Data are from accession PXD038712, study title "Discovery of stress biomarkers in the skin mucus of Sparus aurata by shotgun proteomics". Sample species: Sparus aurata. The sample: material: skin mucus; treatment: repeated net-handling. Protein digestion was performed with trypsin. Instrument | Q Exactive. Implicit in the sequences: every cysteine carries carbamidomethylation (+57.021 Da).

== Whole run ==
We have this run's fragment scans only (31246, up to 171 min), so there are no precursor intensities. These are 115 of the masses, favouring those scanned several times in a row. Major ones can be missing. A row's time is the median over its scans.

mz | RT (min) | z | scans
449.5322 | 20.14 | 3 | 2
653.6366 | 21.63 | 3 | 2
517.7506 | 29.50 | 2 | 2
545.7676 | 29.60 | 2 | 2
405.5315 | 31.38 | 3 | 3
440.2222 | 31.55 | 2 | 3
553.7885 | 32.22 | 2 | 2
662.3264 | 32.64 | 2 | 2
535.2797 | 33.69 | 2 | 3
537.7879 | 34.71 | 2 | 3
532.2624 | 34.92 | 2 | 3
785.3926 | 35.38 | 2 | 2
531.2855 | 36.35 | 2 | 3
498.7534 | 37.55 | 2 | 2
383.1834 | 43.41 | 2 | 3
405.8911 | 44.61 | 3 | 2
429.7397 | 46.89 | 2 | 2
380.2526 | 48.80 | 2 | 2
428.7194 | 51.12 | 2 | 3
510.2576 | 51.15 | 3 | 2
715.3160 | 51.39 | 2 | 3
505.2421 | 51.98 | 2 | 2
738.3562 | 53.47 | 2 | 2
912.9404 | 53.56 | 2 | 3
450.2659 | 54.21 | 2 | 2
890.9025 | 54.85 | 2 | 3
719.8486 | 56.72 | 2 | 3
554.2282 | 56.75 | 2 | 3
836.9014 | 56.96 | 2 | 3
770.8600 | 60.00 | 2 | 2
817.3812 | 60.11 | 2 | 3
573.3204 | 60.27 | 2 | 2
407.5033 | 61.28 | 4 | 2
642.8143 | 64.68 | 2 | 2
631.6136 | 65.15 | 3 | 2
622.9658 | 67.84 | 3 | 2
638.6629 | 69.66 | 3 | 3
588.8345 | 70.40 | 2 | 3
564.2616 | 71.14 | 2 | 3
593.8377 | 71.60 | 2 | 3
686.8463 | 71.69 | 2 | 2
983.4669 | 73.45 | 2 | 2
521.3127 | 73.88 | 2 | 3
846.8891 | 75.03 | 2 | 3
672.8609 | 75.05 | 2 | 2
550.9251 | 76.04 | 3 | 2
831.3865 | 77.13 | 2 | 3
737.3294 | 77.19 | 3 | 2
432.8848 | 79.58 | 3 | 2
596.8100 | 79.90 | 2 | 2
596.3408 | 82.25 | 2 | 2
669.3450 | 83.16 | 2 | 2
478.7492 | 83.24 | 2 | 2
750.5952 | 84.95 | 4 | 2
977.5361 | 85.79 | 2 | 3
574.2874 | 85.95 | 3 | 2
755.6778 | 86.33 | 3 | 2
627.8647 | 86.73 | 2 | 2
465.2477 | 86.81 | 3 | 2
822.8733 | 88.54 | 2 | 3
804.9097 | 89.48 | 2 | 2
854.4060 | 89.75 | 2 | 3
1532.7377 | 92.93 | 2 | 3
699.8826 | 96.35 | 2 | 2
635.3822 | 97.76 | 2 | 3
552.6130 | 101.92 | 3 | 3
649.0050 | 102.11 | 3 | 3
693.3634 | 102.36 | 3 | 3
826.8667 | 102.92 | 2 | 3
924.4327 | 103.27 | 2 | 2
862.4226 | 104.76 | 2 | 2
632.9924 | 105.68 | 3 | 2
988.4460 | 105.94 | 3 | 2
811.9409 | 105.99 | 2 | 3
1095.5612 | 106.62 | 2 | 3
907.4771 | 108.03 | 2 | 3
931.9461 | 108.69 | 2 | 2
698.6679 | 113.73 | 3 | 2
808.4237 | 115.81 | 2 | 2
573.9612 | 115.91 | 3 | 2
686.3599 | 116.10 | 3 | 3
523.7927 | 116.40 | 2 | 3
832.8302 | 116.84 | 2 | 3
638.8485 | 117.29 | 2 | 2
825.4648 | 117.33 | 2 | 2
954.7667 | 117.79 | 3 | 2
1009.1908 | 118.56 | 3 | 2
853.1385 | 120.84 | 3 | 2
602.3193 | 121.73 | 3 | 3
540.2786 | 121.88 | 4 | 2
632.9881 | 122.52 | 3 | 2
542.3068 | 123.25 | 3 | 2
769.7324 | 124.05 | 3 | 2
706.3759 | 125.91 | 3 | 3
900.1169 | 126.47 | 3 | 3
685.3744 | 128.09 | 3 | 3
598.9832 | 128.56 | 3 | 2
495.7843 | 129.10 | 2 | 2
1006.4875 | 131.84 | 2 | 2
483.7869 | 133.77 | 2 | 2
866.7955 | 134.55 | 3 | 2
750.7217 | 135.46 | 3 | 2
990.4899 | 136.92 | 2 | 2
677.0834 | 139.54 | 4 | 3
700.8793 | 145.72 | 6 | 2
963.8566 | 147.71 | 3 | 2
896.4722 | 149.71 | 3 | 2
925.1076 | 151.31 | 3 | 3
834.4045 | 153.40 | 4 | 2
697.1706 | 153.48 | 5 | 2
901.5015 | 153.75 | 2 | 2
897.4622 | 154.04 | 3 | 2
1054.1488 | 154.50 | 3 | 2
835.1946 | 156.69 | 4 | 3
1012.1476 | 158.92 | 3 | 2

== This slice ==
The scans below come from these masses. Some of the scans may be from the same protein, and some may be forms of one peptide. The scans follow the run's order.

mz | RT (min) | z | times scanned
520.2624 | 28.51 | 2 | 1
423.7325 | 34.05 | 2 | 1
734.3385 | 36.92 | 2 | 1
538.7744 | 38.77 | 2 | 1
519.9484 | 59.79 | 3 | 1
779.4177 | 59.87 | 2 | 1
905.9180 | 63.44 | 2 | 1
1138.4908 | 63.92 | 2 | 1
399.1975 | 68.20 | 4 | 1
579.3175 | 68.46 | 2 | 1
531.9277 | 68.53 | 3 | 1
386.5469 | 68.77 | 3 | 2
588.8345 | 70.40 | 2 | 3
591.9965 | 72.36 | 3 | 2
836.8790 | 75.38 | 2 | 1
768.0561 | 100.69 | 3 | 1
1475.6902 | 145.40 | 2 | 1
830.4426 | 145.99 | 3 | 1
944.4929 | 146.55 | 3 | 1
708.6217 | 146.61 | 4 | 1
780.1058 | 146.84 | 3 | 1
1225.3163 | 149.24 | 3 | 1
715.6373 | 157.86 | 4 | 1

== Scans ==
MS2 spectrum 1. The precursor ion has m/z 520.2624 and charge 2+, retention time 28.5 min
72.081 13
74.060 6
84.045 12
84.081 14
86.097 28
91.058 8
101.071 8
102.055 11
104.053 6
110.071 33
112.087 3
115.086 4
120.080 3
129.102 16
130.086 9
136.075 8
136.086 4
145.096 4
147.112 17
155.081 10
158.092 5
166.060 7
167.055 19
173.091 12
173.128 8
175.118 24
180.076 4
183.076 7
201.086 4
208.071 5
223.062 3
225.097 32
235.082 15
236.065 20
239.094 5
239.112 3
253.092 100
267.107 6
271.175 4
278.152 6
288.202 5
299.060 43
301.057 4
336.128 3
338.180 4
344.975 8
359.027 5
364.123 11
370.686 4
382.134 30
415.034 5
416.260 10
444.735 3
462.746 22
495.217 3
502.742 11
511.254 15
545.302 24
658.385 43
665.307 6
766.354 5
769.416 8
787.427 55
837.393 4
Peptide: DHEIEQLR (prob. 0.99)
Source protein: Desmoplakin b (LOC115591463, A0A671W225)
Fragment matches: 84.045 (imm. E-18); 86.097 (imm. L/I); 101.071 (imm. Q); 102.055 (imm. E); 110.071 (imm. H); 112.087 (imm. R-17); 158.092 (y1-17); 175.118 (y1); 225.097 (a2); 235.082 (b2-18); 239.112 (int HE-28); 253.092 (b2); 267.107 (int HE); 271.175 (y2-17); 288.202 (y2); 364.123 (b3-18); 382.134 (b3); 416.260 (y3); 462.746 (y7^2); 495.217 (b4); 511.254 (precursor-18^2); 545.302 (y4); 658.385 (y5); 769.416 (y6-18); 787.427 (y6)

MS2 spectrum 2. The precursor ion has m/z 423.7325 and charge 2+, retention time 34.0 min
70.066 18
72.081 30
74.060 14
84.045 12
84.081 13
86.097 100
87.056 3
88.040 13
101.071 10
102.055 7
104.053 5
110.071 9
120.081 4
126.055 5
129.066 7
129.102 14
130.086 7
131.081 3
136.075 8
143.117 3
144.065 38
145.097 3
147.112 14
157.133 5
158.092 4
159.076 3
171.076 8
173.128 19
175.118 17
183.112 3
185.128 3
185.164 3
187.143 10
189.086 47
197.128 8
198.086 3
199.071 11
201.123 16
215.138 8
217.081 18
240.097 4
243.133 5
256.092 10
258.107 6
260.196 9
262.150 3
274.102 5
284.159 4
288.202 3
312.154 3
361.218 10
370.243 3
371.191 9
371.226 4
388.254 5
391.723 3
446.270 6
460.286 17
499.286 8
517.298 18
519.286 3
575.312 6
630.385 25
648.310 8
Peptide: DTIEQLK (prob. 0.50) or DTLEQLK (prob. 0.50)
The I/L forms fit the peaks equally well.
Source protein: Desmoplakin b (LOC115591463, A0A671W225)
Fragment matches, assuming the first: 74.060 (imm. T); 84.045 (imm. E-18); 84.081 (imm. K-17); 86.097 (imm. L/I); 88.040 (a1); 101.071 (imm. Q); 102.055 (imm. E); 129.102 (y1-18); 130.086 (y1-17); 147.112 (y1); 187.143 (int TI-28); 189.086 (a2); 197.128 (int TI-18); 199.071 (b2-18); 215.138 (int TI); 217.081 (b2); 240.097 (int EQ-18); 243.133 (int IE); 258.107 (int EQ); 260.196 (y2); 312.154 (b3-18); 370.243 (y3-18); 371.191 (int IEQ); 371.226 (y3-17); 388.254 (y3); 499.286 (y4-18); 517.298 (y4); 630.385 (y5)

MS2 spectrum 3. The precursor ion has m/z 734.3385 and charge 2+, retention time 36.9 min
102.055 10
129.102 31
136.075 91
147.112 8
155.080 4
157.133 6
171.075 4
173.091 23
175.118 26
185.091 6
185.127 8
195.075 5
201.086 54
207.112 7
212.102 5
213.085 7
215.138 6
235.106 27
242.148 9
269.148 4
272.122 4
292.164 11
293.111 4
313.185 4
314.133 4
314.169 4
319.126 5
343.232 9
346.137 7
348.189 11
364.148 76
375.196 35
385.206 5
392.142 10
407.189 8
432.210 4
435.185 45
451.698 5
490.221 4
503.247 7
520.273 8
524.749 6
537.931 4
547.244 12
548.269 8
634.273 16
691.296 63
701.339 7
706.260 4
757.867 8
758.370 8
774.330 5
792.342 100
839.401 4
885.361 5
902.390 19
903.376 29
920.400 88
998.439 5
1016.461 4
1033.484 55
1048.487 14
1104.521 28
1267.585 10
Peptide: AEYALQTGSGDAER (prob. 0.99)
Source protein: Desmoplakin b (LOC115591463, A0A671W225)
Fragment matches: 102.055 (imm. E); 136.075 (imm. Y); 157.133 (int AL-28); 173.091 (a2); 175.118 (y1); 185.127 (int AL); 201.086 (b2); 207.112 (int YA-28); 235.106 (int YA); 242.148 (int LQ); 293.111 (int EY); 313.185 (int ALQ); 346.137 (b3-18); 348.189 (int YAL); 364.148 (b3); 375.196 (y3); 407.189 (a4); 435.185 (b4); 451.698 (y9-18^2); 490.221 (y4); 520.273 (a5); 547.244 (y5); 548.269 (b5); 634.273 (y6); 691.296 (y7); 774.330 (y8-18); 792.342 (y8); 902.390 (y9-18); 903.376 (y9-17); 920.400 (y9); 1016.461 (y10-17); 1033.484 (y10); 1104.521 (y11); 1267.585 (y12)

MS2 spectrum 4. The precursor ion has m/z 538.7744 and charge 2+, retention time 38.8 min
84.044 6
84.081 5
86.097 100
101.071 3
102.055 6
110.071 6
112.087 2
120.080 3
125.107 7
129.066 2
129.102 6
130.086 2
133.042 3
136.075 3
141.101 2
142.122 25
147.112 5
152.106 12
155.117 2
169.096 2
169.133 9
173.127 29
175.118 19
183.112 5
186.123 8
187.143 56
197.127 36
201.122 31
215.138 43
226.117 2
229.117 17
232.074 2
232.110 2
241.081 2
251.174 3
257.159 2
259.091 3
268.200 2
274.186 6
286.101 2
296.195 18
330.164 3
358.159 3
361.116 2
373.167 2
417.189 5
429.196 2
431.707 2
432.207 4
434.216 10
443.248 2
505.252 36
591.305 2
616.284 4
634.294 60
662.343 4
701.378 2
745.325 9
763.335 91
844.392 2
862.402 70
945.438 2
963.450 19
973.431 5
Peptide: LTVEEACVR (prob. 0.99)
Source protein: Desmoplakin b (LOC115591463, A0A671W225)
Fragment matches: 84.044 (imm. E-18); 86.097 (imm. L/I); 102.055 (imm. E); 112.087 (imm. R-17); 133.042 (imm. C(cam)); 173.127 (int TV-28); 175.118 (y1); 183.112 (int TV-18); 187.143 (a2); 197.127 (b2-18); 201.122 (int TV); 215.138 (b2); 229.117 (int VE); 232.074 (int AC); 241.081 (int EE-18); 257.159 (y2-17); 259.091 (int EE); 274.186 (y2); 296.195 (b3-18); 330.164 (int TVE); 358.159 (int VEE); 361.116 (int EAC); 373.167 (y6-18^2); 417.189 (y3-17); 429.196 (int VEEA); 431.707 (y7^2); 434.216 (y3); 443.248 (b4); 505.252 (y4); 616.284 (y5-18); 634.294 (y5); 745.325 (y6-18); 763.335 (y6); 844.392 (y7-18); 862.402 (y7); 945.438 (y8-18); 963.450 (y8)

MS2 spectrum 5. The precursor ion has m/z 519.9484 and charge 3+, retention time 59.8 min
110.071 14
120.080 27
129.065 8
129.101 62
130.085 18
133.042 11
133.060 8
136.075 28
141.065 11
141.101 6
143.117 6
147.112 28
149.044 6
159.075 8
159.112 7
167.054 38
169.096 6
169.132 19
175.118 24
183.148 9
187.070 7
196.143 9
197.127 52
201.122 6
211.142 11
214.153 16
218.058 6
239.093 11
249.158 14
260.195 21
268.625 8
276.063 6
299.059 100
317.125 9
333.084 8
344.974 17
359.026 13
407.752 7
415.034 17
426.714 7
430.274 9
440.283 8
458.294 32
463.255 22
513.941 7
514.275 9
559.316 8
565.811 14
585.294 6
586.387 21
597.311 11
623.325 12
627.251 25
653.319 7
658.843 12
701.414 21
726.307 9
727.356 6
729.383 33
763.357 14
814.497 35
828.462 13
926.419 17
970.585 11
Peptide: QLADCGVLDKPTLK (prob. 0.99)
Source protein: Desmoplakin b (LOC115591463, A0A671W225)
Fragment matches: 129.101 (y1-18); 130.085 (y1-17); 133.042 (imm. C(cam)); 147.112 (y1); 214.153 (a2); 260.195 (y2); 317.125 (int CGV); 333.084 (int DCG); 407.752 (y7^2); 440.283 (y4-18); 458.294 (y4); 513.941 (precursor-18^3); 514.275 (precursor-18^3 iso1); 565.811 (y10^2); 586.387 (y5); 623.325 (y11^2); 627.251 (b6-18); 658.843 (y12^2); 701.414 (y6); 814.497 (y7); 970.585 (y9)

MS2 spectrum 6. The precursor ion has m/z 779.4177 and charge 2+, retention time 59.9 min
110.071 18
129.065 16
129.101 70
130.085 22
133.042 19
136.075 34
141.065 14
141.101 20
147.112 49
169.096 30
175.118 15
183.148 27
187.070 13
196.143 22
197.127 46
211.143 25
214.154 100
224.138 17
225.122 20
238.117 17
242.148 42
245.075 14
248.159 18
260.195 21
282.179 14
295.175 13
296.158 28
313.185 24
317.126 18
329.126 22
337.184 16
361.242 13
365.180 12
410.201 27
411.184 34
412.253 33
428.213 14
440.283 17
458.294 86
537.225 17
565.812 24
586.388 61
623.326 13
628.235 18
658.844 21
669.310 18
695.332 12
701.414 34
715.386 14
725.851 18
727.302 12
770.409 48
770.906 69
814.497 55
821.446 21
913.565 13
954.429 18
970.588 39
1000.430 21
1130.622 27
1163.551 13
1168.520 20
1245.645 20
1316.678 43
The same neutral mass as scan 5, in a different charge state and at about the same time. Recurring here: scan 5's y4, y5, y6, y7, y9, y10^2, y11^2 and y12^2.
Peptide: QLADCGVLDKPTLK (prob. 0.99)
Source protein: Desmoplakin b (LOC115591463, A0A671W225)
Fragment matches: 129.101 (y1-18); 130.085 (y1-17); 133.042 (imm. C(cam)); 147.112 (y1); 187.070 (int AD); 214.154 (a2); 224.138 (b2-18); 225.122 (b2-17); 242.148 (b2); 260.195 (y2); 295.175 (b3-18); 296.158 (b3-17); 313.185 (b3); 317.126 (int CGV); 361.242 (y3); 410.201 (b4-18); 411.184 (b4-17); 428.213 (b4); 440.283 (y4-18); 458.294 (y4); 565.812 (y10^2); 586.388 (y5); 623.326 (y11^2); 628.235 (b6-17); 658.844 (y12^2); 701.414 (y6); 715.386 (y13^2); 727.302 (b7-17); 770.409 (precursor-18^2); 770.906 (precursor-17^2); 814.497 (y7); 913.565 (y8); 954.429 (b9-18); 970.588 (y9); 1130.622 (y10); 1245.645 (y11); 1316.678 (y12)

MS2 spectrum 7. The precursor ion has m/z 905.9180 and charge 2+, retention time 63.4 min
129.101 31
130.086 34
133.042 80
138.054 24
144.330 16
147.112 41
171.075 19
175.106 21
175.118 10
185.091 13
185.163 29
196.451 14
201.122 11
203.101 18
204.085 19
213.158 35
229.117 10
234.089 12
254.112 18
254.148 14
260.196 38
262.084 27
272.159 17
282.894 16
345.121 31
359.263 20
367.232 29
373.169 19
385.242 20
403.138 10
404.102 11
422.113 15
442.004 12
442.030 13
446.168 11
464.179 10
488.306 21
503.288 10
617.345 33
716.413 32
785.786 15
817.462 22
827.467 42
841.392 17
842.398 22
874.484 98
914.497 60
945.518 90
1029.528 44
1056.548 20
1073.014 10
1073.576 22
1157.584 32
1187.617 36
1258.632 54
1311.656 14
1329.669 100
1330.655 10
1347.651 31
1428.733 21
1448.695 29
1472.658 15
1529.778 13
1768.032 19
Peptide: TTCTCNQAGTVEEVLK (prob. 0.99)
Source protein: Protein FAM111A-like (LOC115594854, A0A671VMC5)
Fragment matches: 129.101 (y1-18); 130.086 (y1-17); 133.042 (imm. C(cam)); 147.112 (y1); 175.106 (a2); 185.091 (b2-18); 185.163 (int VL-28); 201.122 (int TV); 203.101 (b2); 213.158 (int VL); 229.117 (int VE); 234.089 (int TC-28); 260.196 (y2); 262.084 (int TC); 345.121 (b3-18); 359.263 (y3); 403.138 (int CNQ); 404.102 (int CTC-18); 422.113 (int CTC); 446.168 (b4-18); 464.179 (b4); 488.306 (y4); 617.345 (y5); 716.413 (y6); 817.462 (y7); 874.484 (y8); 945.518 (y9); 1056.548 (y10-17); 1073.576 (y10); 1187.617 (y11); 1347.651 (y12); 1448.695 (y13)

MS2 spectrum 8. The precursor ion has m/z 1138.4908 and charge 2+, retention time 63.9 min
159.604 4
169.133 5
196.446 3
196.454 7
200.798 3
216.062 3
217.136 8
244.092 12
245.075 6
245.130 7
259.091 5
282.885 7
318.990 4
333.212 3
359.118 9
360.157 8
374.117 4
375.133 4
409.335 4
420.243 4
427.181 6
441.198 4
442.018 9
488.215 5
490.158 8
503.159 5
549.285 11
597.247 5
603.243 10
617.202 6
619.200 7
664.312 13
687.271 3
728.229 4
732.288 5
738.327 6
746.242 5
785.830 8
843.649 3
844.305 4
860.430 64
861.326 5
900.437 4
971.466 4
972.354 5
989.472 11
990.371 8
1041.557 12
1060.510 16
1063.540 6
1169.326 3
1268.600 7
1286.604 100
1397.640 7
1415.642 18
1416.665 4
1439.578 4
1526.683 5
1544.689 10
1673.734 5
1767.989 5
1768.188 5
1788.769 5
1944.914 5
Peptide: LMDQDEEEPEAEPVDESSVK (prob. 0.99)
Source protein: Catenin, beta like 1 (CTNNBL1, A0A671YJV9)
Fragment matches: 217.136 (a2); 244.092 (int DQ); 245.075 (int DE); 245.130 (b2); 259.091 (int EE); 333.212 (y3); 359.118 (int DQD); 360.157 (b3); 374.117 (int DEE); 375.133 (int MDQ); 420.243 (y4); 427.181 (int EPEA); 441.198 (int EPVD); 488.215 (b4); 490.158 (int MDQD); 503.159 (int DEEE); 549.285 (y5); 603.243 (b5); 664.312 (y6); 732.288 (b6); 844.305 (b7-17); 860.430 (y8); 861.326 (b7); 971.466 (y9-18); 972.354 (b8-18); 989.472 (y9); 990.371 (b8); 1060.510 (y10); 1268.600 (y12-18); 1286.604 (y12); 1397.640 (y13-18); 1415.642 (y13); 1526.683 (y14-18); 1544.689 (y14); 1673.734 (y15); 1788.769 (y16)

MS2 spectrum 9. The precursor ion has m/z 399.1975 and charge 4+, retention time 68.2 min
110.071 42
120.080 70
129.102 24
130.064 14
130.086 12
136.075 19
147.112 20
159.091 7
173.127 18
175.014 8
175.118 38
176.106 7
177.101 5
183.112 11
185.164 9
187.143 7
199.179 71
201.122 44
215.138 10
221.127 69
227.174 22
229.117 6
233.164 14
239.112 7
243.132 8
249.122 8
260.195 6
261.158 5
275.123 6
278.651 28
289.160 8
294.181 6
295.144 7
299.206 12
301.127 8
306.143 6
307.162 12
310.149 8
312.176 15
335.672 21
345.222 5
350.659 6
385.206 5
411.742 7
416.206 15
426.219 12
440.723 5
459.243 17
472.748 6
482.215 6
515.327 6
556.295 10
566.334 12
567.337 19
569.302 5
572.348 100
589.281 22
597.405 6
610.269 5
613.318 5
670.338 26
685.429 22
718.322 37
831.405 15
Peptide: ATHWNSQVGGPFHR (prob. 0.99)
Source protein: Desmoplakin b (LOC115591463, A0A671W225)
Fragment matches: 110.071 (imm. H); 120.080 (imm. F); 159.091 (imm. W); 175.118 (y1); 278.651 (y4^2); 307.162 (y5^2); 310.149 (b3); 312.176 (y2); 335.672 (y6^2); 385.206 (y7^2); 440.723 (y8-17^2); 459.243 (y3); 556.295 (y4); 610.269 (b5); 613.318 (y5); 670.338 (y6)

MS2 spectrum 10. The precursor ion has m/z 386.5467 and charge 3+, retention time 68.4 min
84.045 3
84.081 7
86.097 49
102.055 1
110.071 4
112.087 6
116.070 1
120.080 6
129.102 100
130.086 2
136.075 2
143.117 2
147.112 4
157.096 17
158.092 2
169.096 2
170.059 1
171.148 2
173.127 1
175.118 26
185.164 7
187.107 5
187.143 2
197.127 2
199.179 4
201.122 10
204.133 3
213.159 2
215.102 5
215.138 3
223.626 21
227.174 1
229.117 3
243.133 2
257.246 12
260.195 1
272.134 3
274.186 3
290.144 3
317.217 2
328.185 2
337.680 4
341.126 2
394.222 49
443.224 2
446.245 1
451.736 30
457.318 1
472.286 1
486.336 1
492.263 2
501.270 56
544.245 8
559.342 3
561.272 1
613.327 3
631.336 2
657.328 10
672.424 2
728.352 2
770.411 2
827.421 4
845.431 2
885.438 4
Peptide: GVVDILDRDR (prob. 0.99)
Source protein: Desmoplakin b (LOC115591463, A0A671W225)
Fragment matches: 86.097 (imm. L/I); 112.087 (imm. R-17); 129.102 (a2); 157.096 (b2); 158.092 (y1-17); 175.118 (y1); 187.107 (int VD-28); 199.179 (int IL-28); 201.122 (int DI-28); 215.102 (int VD); 223.626 (y3^2); 227.174 (int IL); 229.117 (int DI); 272.134 (y2-18); 290.144 (y2); 328.185 (int VDI); 337.680 (y5^2); 394.222 (y6^2); 443.224 (y7-17^2); 446.245 (y3); 451.736 (y7^2); 492.263 (b9^2); 501.270 (y8^2); 544.245 (y4-17); 561.272 (y4); 657.328 (y5-17); 770.411 (y6-17); 885.438 (y7-17)

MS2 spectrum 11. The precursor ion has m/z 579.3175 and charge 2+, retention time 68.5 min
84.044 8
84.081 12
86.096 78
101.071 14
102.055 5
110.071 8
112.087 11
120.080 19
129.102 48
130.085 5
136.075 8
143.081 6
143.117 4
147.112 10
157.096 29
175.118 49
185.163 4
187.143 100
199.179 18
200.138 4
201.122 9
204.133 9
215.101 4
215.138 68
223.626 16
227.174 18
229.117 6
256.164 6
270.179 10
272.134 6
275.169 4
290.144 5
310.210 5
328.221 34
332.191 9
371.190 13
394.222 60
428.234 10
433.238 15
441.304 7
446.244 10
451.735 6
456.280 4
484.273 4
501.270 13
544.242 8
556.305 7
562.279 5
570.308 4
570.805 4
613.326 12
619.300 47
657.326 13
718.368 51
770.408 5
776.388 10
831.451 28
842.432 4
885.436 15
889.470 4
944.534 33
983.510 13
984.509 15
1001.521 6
Same neutral mass as scan 10, in a different charge state and at about the same time. Shared peaks include scan 10's b2, y1, y2, y3, y6^2, y7^2 and y8^2.
Peptide: GVVDILDRDR (prob. 0.99)
Source protein: Desmoplakin b (LOC115591463, A0A671W225)
Fragment matches: 86.096 (imm. L/I); 112.087 (imm. R-17); 129.102 (a2); 157.096 (b2); 175.118 (y1); 256.164 (b3); 272.134 (y2-18); 290.144 (y2); 371.190 (b4); 394.222 (y6^2); 428.234 (y3-18); 446.244 (y3); 451.735 (y7^2); 456.280 (a5); 484.273 (b5); 501.270 (y8^2); 544.242 (y4-17); 570.308 (precursor-18^2); 570.805 (precursor-17^2); 657.326 (y5-17); 770.408 (y6-17); 885.436 (y7-17); 983.510 (b9); 984.509 (y8-17)
Probably mixed in: TILLVGETGAGK/2 at m/z 579.84, with 147.112 (y1); 204.133 (y2); 215.138 (b2); 275.169 (y3); 328.221 (b3); 332.191 (y4); 433.238 (y5); 441.304 (b4); 562.279 (y6); 619.300 (y7); 718.368 (y8); 831.451 (y9); 944.534 (y10)

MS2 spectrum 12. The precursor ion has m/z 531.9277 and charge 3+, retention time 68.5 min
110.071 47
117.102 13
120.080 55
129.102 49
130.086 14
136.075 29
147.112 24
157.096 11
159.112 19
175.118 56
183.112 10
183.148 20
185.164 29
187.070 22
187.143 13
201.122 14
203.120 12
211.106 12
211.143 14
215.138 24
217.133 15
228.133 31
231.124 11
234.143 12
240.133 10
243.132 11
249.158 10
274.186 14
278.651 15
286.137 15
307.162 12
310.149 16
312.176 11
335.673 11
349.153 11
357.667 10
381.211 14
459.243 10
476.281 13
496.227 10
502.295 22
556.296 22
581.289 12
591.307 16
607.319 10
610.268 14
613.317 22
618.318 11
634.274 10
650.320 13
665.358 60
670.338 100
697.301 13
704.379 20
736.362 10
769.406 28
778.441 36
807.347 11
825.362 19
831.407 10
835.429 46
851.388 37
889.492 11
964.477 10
Same neutral mass as scan 9, at another charge and at about the same time. Recurring here: scan 9's y2, y3, y4, y4^2, y5, y5^2, y6 and y6^2.
Peptide: ATHWNSQVGGPFHR (prob. 0.99)
Source protein: Desmoplakin b (LOC115591463, A0A671W225)
Fragment matches: 110.071 (imm. H); 120.080 (imm. F); 175.118 (y1); 278.651 (y4^2); 307.162 (y5^2); 310.149 (b3); 312.176 (y2); 335.673 (y6^2); 349.153 (b6^2); 459.243 (y3); 496.227 (b4); 556.296 (y4); 610.268 (b5); 613.317 (y5); 670.338 (y6); 697.301 (b6); 769.406 (y7); 807.347 (b7-18); 825.362 (b7)

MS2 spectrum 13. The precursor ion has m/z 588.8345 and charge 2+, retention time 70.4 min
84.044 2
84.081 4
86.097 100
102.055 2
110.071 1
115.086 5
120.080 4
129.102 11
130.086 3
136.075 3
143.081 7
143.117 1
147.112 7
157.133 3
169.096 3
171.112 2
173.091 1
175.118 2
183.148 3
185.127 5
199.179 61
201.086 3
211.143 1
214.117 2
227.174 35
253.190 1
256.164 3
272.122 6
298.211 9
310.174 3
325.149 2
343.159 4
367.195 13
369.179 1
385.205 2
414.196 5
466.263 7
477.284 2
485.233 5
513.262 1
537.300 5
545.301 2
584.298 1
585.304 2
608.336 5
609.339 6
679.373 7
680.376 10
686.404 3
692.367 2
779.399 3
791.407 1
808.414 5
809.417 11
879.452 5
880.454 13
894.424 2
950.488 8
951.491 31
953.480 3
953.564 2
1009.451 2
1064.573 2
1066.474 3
Peptide: LLAAEAAAVGYK (prob. 0.99)
Source protein: Desmoplakin b (LOC115591463, A0A671W225)
Fragment matches: 84.044 (imm. E-18); 84.081 (imm. K-17); 86.097 (imm. L/I); 102.055 (imm. E); 115.086 (int AA-28); 129.102 (y1-18); 130.086 (y1-17); 136.075 (imm. Y); 143.081 (int AA); 143.117 (int AV-28); 147.112 (y1); 157.133 (int LA-28); 171.112 (int AV); 173.091 (int AE-28); 185.127 (int LA); 199.179 (a2); 201.086 (int AE); 214.117 (int AAA); 227.174 (b2); 256.164 (int LAA); 272.122 (int AAE); 298.211 (b3); 310.174 (y2); 343.159 (int AAEA); 367.195 (y3); 385.205 (int LAAE); 466.263 (y4); 537.300 (y5); 608.336 (y6); 679.373 (y7); 808.414 (y8); 879.452 (y9); 950.488 (y10)

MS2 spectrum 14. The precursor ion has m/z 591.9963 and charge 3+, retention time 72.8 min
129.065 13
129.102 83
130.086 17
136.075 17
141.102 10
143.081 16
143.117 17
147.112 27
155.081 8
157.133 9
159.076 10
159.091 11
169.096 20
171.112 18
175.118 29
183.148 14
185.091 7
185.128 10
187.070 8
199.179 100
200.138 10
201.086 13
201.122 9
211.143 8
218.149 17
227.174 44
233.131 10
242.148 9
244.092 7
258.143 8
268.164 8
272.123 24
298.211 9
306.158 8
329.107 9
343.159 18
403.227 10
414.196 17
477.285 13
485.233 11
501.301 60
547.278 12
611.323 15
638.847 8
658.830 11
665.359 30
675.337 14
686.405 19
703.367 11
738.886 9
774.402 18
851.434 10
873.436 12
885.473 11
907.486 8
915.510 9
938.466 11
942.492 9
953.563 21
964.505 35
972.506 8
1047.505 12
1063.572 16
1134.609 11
Compared with scan 13, the neutral mass is about 597.31 Da heavier. Shared peaks include scan 13's b2, b3 and y1. Moved by the same mass: that scan's y2 to 907.486 (y8 here), y3 to 964.505 (y9 here), y4 to 1063.572 (y10 here), y5 to 1134.609 (y11 here).
Peptide: LLAAEAAAVGYKDPSVAK (prob. 0.99)
Source protein: Desmoplakin b (LOC115591463, A0A671W225)
Fragment matches: 129.102 (y1-18); 130.086 (y1-17); 136.075 (imm. Y); 147.112 (y1); 199.179 (a2); 200.138 (y2-18); 201.122 (y2-17); 218.149 (y2); 227.174 (b2); 242.148 (y5-18^2); 258.143 (int SVA); 272.123 (int AAE); 298.211 (b3); 343.159 (int AAEA); 501.301 (y5); 638.847 (y13^2); 703.367 (y14^2); 738.886 (y15^2); 774.402 (y16^2); 907.486 (y8); 964.505 (y9); 1063.572 (y10); 1134.609 (y11)

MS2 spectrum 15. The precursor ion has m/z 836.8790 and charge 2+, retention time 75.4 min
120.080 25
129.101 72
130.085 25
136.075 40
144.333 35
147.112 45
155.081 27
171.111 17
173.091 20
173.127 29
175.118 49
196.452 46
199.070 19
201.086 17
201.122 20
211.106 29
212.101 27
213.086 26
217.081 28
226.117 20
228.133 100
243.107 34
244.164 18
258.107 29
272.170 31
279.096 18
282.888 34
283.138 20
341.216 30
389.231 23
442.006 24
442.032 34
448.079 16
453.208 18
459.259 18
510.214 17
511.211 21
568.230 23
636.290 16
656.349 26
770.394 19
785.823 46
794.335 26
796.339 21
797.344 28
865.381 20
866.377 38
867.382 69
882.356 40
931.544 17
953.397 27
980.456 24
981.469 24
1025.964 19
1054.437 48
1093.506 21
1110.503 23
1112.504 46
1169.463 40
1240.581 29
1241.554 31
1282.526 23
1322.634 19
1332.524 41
Peptide: LNLYDTAGQEDYDR (prob. 0.99)
Source protein: Ras homolog family member F (RHOF, A0A671XDA5)
Fragment matches: 136.075 (imm. Y); 175.118 (y1); 211.106 (b2-17); 228.133 (b2); 341.216 (b3); 453.208 (y3); 568.230 (y4); 882.356 (y7); 953.397 (y8); 1054.437 (y9); 1169.463 (y10); 1332.524 (y11)

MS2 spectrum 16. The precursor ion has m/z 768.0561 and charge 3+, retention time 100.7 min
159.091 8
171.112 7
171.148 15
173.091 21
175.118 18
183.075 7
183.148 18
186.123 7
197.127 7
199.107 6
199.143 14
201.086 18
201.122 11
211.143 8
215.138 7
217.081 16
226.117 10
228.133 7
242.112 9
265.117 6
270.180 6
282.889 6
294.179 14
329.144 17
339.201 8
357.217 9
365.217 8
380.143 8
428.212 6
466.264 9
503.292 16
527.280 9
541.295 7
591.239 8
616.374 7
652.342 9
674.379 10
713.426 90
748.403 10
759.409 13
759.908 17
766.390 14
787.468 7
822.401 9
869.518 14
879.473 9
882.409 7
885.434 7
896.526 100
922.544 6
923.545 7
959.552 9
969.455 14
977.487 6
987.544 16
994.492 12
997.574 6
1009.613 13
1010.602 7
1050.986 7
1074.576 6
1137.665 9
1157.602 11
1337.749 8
Peptide: SEYTQPTPIQCQGVPIALSGR (prob. 0.99)
Source protein: ATP-dependent RNA helicase DDX42 (DDX42, A0A671YEZ9)
Fragment matches: 175.118 (y1); 217.081 (b2); 339.201 (int PIQ); 357.217 (y7^2); 380.143 (b3); 428.212 (int TQPT); 503.292 (y5); 591.239 (b5-18); 616.374 (y6); 713.426 (y7); 748.403 (y14^2); 869.518 (y9); 997.574 (y10); 1157.602 (y11)
Probably mixed in: VVAEQIPQLVQGVR/2 at m/z 768.45, with 199.143 (b2); 270.180 (b3); 527.280 (b5); 896.526 (y8); 1009.613 (y9); 1137.665 (y10); 1337.749 (y12)

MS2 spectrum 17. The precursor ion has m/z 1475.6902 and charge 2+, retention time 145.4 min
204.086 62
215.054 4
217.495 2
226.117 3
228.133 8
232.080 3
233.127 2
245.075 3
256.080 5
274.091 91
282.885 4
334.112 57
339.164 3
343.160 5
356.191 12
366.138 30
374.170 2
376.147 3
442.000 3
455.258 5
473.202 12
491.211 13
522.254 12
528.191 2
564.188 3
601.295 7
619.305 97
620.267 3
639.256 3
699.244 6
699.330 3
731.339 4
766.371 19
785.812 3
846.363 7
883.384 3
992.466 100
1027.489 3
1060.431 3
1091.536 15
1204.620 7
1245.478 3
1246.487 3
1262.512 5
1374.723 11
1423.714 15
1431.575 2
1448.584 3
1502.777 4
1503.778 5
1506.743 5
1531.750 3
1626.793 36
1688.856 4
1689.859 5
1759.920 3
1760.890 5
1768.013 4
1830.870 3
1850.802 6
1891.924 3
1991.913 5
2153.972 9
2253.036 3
Peptide: NIQVDESNCMAWQGIIVPEFPPYDK (prob. 0.99)
Source protein: E2 ubiquitin-conjugating enzyme (ube2l3a, A0A671TQB6)
Fragment matches: 228.133 (b2); 245.075 (int DE); 339.164 (b3-17); 343.160 (int QVD); 356.191 (b3); 374.170 (int PEF); 376.147 (int PYD); 455.258 (b4); 473.202 (int PPYD); 522.254 (y4); 601.295 (y5-18); 619.305 (y5); 699.330 (b6); 731.339 (int PEFPPY); 766.371 (y6); 992.466 (y8); 1060.431 (b9); 1091.536 (y9); 1204.620 (y10); 1245.478 (b11-17); 1246.487 (b11-17 iso1); 1262.512 (b11); 1374.723 (y12); 1448.584 (b12); 1502.777 (y13); 1503.778 (y13 iso1); 1688.856 (y14); 1689.859 (y14 iso1)

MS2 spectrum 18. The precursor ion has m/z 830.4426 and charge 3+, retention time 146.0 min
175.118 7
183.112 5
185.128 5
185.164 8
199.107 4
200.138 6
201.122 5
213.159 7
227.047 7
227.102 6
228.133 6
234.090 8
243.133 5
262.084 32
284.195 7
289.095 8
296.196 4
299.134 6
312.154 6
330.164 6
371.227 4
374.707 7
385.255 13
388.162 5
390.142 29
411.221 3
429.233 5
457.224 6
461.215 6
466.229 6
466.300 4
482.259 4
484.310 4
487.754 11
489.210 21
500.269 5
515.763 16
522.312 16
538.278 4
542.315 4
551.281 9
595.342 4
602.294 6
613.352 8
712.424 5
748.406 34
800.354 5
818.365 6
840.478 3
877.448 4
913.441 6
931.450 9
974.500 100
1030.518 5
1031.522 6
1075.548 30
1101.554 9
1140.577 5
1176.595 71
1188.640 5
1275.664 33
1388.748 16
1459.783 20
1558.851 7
Peptide: TCQVIESLVALVTTPEPEHPLR (prob. 0.99)
Source protein: E2 ubiquitin-conjugating enzyme (ube2l3a, A0A671TQB6)
Fragment matches: 175.118 (y1); 183.112 (int SL-18); 185.128 (int AL); 185.164 (int VI-28); 199.107 (int TP); 200.138 (int QV-28); 201.122 (int SL); 213.159 (int VI); 227.102 (int PE); 228.133 (int QV); 234.090 (a2); 243.133 (int IE); 262.084 (b2); 284.195 (int LVA); 289.095 (int CQ); 312.154 (int IES-18); 330.164 (int IES); 371.227 (int SLVA); 374.707 (y6^2); 385.255 (y3); 388.162 (int CQV); 390.142 (b3); 429.233 (int VIES); 461.215 (a4); 487.754 (y8^2); 489.210 (b4); 522.312 (y4); 538.278 (y9^2); 602.294 (b5); 748.406 (y6); 800.354 (b7-18); 818.365 (b7); 877.448 (y7); 913.441 (b8-18); 931.450 (b8); 974.500 (y8); 1030.518 (b9); 1031.522 (b9 iso1); 1075.548 (y9); 1101.554 (b10); 1176.595 (y10); 1275.664 (y11); 1388.748 (y12); 1459.783 (y13); 1558.851 (y14)

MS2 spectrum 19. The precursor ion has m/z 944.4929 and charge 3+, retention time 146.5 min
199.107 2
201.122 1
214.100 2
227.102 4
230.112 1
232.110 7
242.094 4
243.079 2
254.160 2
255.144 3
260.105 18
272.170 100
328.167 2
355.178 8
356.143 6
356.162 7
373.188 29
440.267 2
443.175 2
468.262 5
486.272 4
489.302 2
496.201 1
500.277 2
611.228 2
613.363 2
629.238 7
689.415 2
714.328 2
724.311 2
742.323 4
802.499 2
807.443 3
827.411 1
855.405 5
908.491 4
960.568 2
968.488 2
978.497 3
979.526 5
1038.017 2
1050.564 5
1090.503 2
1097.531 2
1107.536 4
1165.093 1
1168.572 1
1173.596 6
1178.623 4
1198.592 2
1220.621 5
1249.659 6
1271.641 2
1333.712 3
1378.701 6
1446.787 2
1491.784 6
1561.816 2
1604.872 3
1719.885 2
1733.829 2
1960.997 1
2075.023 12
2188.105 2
Peptide: QMLLPEESADLLLEAQAATGHIIDPR (prob. 0.99)
Source protein: Desmoplakin b (LOC115591463, A0A671W225)
Fragment matches: 199.107 (int PE-28); 227.102 (int PE); 230.112 (int ATG); 232.110 (a2); 242.094 (b2-18); 243.079 (b2-17); 254.160 (y2-18); 255.144 (y2-17); 260.105 (b2); 272.170 (y2); 355.178 (b3-18); 356.143 (int PEE); 356.162 (b3-17); 373.188 (b3); 443.175 (int PEES); 468.262 (b4-18); 486.272 (b4); 500.277 (y4); 613.363 (y5); 629.238 (int PEESAD); 807.443 (y7); 908.491 (y8); 979.526 (y9); 1050.564 (y10); 1173.596 (y22^2); 1178.623 (y11); 1249.659 (y12); 1271.641 (b24-18^2); 1378.701 (y13); 1491.784 (y14); 1604.872 (y15)

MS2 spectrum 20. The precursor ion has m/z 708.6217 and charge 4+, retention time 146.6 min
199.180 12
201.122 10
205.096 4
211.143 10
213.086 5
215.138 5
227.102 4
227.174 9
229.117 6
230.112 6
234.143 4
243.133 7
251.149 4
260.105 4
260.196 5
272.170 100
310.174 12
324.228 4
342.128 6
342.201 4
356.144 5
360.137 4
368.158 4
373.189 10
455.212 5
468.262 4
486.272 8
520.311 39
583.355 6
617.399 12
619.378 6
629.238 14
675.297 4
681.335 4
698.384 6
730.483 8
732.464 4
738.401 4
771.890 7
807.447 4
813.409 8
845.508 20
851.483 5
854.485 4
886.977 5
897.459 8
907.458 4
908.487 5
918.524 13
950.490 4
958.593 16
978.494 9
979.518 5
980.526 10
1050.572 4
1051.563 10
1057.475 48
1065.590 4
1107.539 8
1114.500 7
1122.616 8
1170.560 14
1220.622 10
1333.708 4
The same neutral mass as scan 19, in a different charge state and at about the same time. Recurring here: that scan's b2, b3, b4, y2, y7, y8, y9 and y10.
Peptide: QMLLPEESADLLLEAQAATGHIIDPR (prob. 0.90)
Source protein: Desmoplakin b (LOC115591463, A0A671W225)
Fragment matches: 230.112 (int ATG); 260.105 (b2); 272.170 (y2); 324.228 (int LLP); 342.201 (int DLL); 356.144 (int PEE); 373.189 (b3); 468.262 (b4-18); 486.272 (b4); 629.238 (int PEESAD); 681.335 (y13-17^2); 807.447 (y7); 908.487 (y8); 979.518 (y9); 1050.572 (y10); 1114.500 (b10)

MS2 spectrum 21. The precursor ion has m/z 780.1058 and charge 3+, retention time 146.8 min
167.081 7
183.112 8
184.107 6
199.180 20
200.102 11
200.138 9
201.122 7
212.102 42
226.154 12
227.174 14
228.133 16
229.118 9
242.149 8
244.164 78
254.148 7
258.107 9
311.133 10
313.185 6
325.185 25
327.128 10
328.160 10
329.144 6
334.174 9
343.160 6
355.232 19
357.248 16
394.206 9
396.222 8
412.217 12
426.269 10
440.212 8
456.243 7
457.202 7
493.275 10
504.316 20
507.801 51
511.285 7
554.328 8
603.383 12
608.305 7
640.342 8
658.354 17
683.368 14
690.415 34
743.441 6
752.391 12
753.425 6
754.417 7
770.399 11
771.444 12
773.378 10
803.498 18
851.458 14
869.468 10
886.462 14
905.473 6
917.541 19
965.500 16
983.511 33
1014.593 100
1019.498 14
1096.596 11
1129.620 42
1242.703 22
Peptide: LLQAQESVGGILDPNLSVFLPK (prob. 0.99)
Source protein: Desmoplakin b (LOC115591463, A0A671W225)
Fragment matches: 183.112 (int LS-18); 184.107 (int PN-28); 199.180 (a2); 200.102 (int QA); 200.138 (int NL-28); 201.122 (int LS); 212.102 (int PN); 226.154 (y2-18); 227.174 (b2); 228.133 (int NL); 229.118 (int LD); 242.149 (int LQ); 244.164 (y2); 258.107 (int QE); 311.133 (int AQE-18); 313.185 (int LQA); 325.185 (int PNL); 327.128 (int DPN); 328.160 (int QAQ); 329.144 (int AQE); 334.174 (int SVF); 355.232 (b3); 357.248 (y3); 412.217 (int PNLS); 426.269 (b4); 440.212 (int LDPN); 457.202 (int QAQE); 504.316 (y4); 507.801 (y9^2); 511.285 (int PNLSV); 554.328 (b5); 603.383 (y5); 658.354 (int PNLSVF); 683.368 (b6); 690.415 (y6); 752.391 (b7-18); 770.399 (b7); 803.498 (y7); 851.458 (b8-18); 869.468 (b8); 917.541 (y8); 965.500 (b10-18); 983.511 (b10); 1014.593 (y9); 1096.596 (b11); 1129.620 (y10); 1242.703 (y11)

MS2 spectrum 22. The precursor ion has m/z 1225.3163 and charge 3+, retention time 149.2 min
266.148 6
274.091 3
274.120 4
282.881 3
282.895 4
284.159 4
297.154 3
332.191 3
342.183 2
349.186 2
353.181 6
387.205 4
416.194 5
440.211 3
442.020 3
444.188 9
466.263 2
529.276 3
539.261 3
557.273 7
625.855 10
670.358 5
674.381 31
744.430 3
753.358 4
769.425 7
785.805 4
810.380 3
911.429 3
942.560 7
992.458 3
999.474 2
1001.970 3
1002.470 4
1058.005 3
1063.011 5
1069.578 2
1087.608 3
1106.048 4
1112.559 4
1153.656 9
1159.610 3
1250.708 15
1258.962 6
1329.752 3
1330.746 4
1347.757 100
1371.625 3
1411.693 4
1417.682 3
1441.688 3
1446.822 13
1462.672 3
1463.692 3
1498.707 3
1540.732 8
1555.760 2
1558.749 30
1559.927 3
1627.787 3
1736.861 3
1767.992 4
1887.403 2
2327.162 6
Peptide: SKWDITGPGGLDMTVPSVCLIVPPPNPLSISLANK (prob. 0.90)
Source protein: Desmoplakin b (LOC115591463, A0A671W225)
Fragment matches: 266.148 (int VPS-18); 274.120 (int CL); 284.159 (int VPS); 332.191 (y3); 387.205 (int CLI); 440.211 (int PGGLD); 444.188 (int PSVC); 557.273 (int PSVCL); 625.855 (y12^2); 670.358 (int PSVCLI); 674.381 (y13^2); 942.560 (y9); 992.458 (b19-18^2); 999.474 (b10); 1058.005 (b20^2); 1106.048 (b21-17^2); 1112.559 (b11); 1153.656 (y11); 1250.708 (y12); 1329.752 (y13-18); 1330.746 (y13-17); 1347.757 (y13); 1441.688 (b14-18); 1446.822 (y14); 1540.732 (b15-18); 1558.749 (b15); 1559.927 (y15); 2327.162 (b22)

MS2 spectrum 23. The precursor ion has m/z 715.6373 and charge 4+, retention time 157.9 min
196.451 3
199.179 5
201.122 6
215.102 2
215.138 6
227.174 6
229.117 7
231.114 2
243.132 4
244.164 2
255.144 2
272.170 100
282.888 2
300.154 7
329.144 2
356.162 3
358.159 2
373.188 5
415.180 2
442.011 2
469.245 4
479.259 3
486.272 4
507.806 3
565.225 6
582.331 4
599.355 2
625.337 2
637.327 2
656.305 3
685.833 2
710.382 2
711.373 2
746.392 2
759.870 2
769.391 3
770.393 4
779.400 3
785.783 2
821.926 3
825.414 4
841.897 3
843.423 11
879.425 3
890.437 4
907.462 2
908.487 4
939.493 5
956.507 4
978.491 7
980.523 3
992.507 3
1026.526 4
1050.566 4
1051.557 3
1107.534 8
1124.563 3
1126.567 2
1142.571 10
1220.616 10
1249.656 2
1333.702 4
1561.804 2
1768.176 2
Peptide: QMLLLEDIADLLLEAQAATGHIIDPR (prob. 0.90)
Source protein: Desmoplakin b (LOC115591463, A0A671W225)
Fragment matches: 199.179 (int LL-28); 201.122 (int DI-28); 215.138 (int LE-28); 227.174 (int LL); 229.117 (int DI); 243.132 (int LE); 255.144 (y2-17); 272.170 (y2); 300.154 (int DIA); 329.144 (int EAQ); 356.162 (b3-17); 358.159 (int LED); 373.188 (b3); 415.180 (int DIAD); 469.245 (b4-17); 479.259 (int HIID); 486.272 (b4); 582.331 (b5-17); 599.355 (b5); 625.337 (y12^2); 710.382 (b6-18); 711.373 (y20^3); 746.392 (y14^2); 825.414 (b7-18); 843.423 (b7); 908.487 (y8); 956.507 (b8); 1050.566 (y10); 1124.563 (b10-18); 1142.571 (b10); 1249.656 (y12)

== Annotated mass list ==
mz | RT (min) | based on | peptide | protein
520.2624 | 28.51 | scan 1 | DHEIEQLR | Desmoplakin b (A0A671W225)
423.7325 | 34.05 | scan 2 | DTIEQLK (I or L uncertain) | Desmoplakin b (A0A671W225)
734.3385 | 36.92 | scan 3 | AEYALQTGSGDAER | Desmoplakin b (A0A671W225)
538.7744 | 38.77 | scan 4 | LTVEEACVR | Desmoplakin b (A0A671W225)
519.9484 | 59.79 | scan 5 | QLADCGVLDKPTLK | Desmoplakin b (A0A671W225)
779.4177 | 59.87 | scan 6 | QLADCGVLDKPTLK | Desmoplakin b (A0A671W225)
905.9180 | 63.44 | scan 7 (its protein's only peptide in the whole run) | TTCTCNQAGTVEEVLK | Protein FAM111A-like (A0A671VMC5) (rests on one peptide)
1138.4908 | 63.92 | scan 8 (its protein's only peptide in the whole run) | LMDQDEEEPEAEPVDESSVK | CTNNBL1 (rests on one peptide)
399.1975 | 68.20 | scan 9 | ATHWNSQVGGPFHR | Desmoplakin b (A0A671W225)
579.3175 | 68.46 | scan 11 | GVVDILDRDR | Desmoplakin b (A0A671W225)
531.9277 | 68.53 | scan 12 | ATHWNSQVGGPFHR | Desmoplakin b (A0A671W225)
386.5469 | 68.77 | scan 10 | GVVDILDRDR | Desmoplakin b (A0A671W225)
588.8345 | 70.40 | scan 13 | LLAAEAAAVGYK | Desmoplakin b (A0A671W225)
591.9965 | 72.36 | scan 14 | LLAAEAAAVGYKDPSVAK | Desmoplakin b (A0A671W225)
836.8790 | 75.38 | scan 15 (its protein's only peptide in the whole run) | LNLYDTAGQEDYDR | RHOF (rests on one peptide)
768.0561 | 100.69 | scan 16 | SEYTQPTPIQCQGVPIALSGR | DDX42
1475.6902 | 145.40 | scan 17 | NIQVDESNCMAWQGIIVPEFPPYDK | ube2l3a
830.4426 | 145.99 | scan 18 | TCQVIESLVALVTTPEPEHPLR | ube2l3a
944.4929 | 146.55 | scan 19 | QMLLPEESADLLLEAQAATGHIIDPR | Desmoplakin b (A0A671W225)
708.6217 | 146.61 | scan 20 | QMLLPEESADLLLEAQAATGHIIDPR | Desmoplakin b (A0A671W225)
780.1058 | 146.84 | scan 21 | LLQAQESVGGILDPNLSVFLPK | Desmoplakin b (A0A671W225)
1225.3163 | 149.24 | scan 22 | SKWDITGPGGLDMTVPSVCLIVPPPNPLSISLANK | Desmoplakin b (A0A671W225)
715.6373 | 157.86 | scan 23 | QMLLLEDIADLLLEAQAATGHIIDPR | Desmoplakin b (A0A671W225)

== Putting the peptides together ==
- Scans 1, 2, 3, 4, 5, 6, 9, 10, 11, 12, 13, 14, 19, 20, 21, 22 and 23: 13 peptides of Desmoplakin b (LOC115591463, A0A671W225). These scans cover residues 126-139, 146-152, 517-551, 930-943, 1263-1270, 1712-1725, 1770-1795, 1800-1808, 1819-1836, 2013-2038, 2052-2061 and 2100-2121 of its 4676 residues.
- Scans 17 and 18: 2 peptides of E2 ubiquitin-conjugating enzyme (ube2l3a, A0A671TQB6). These scans cover residues 24-48 and 101-122 of its 154 residues.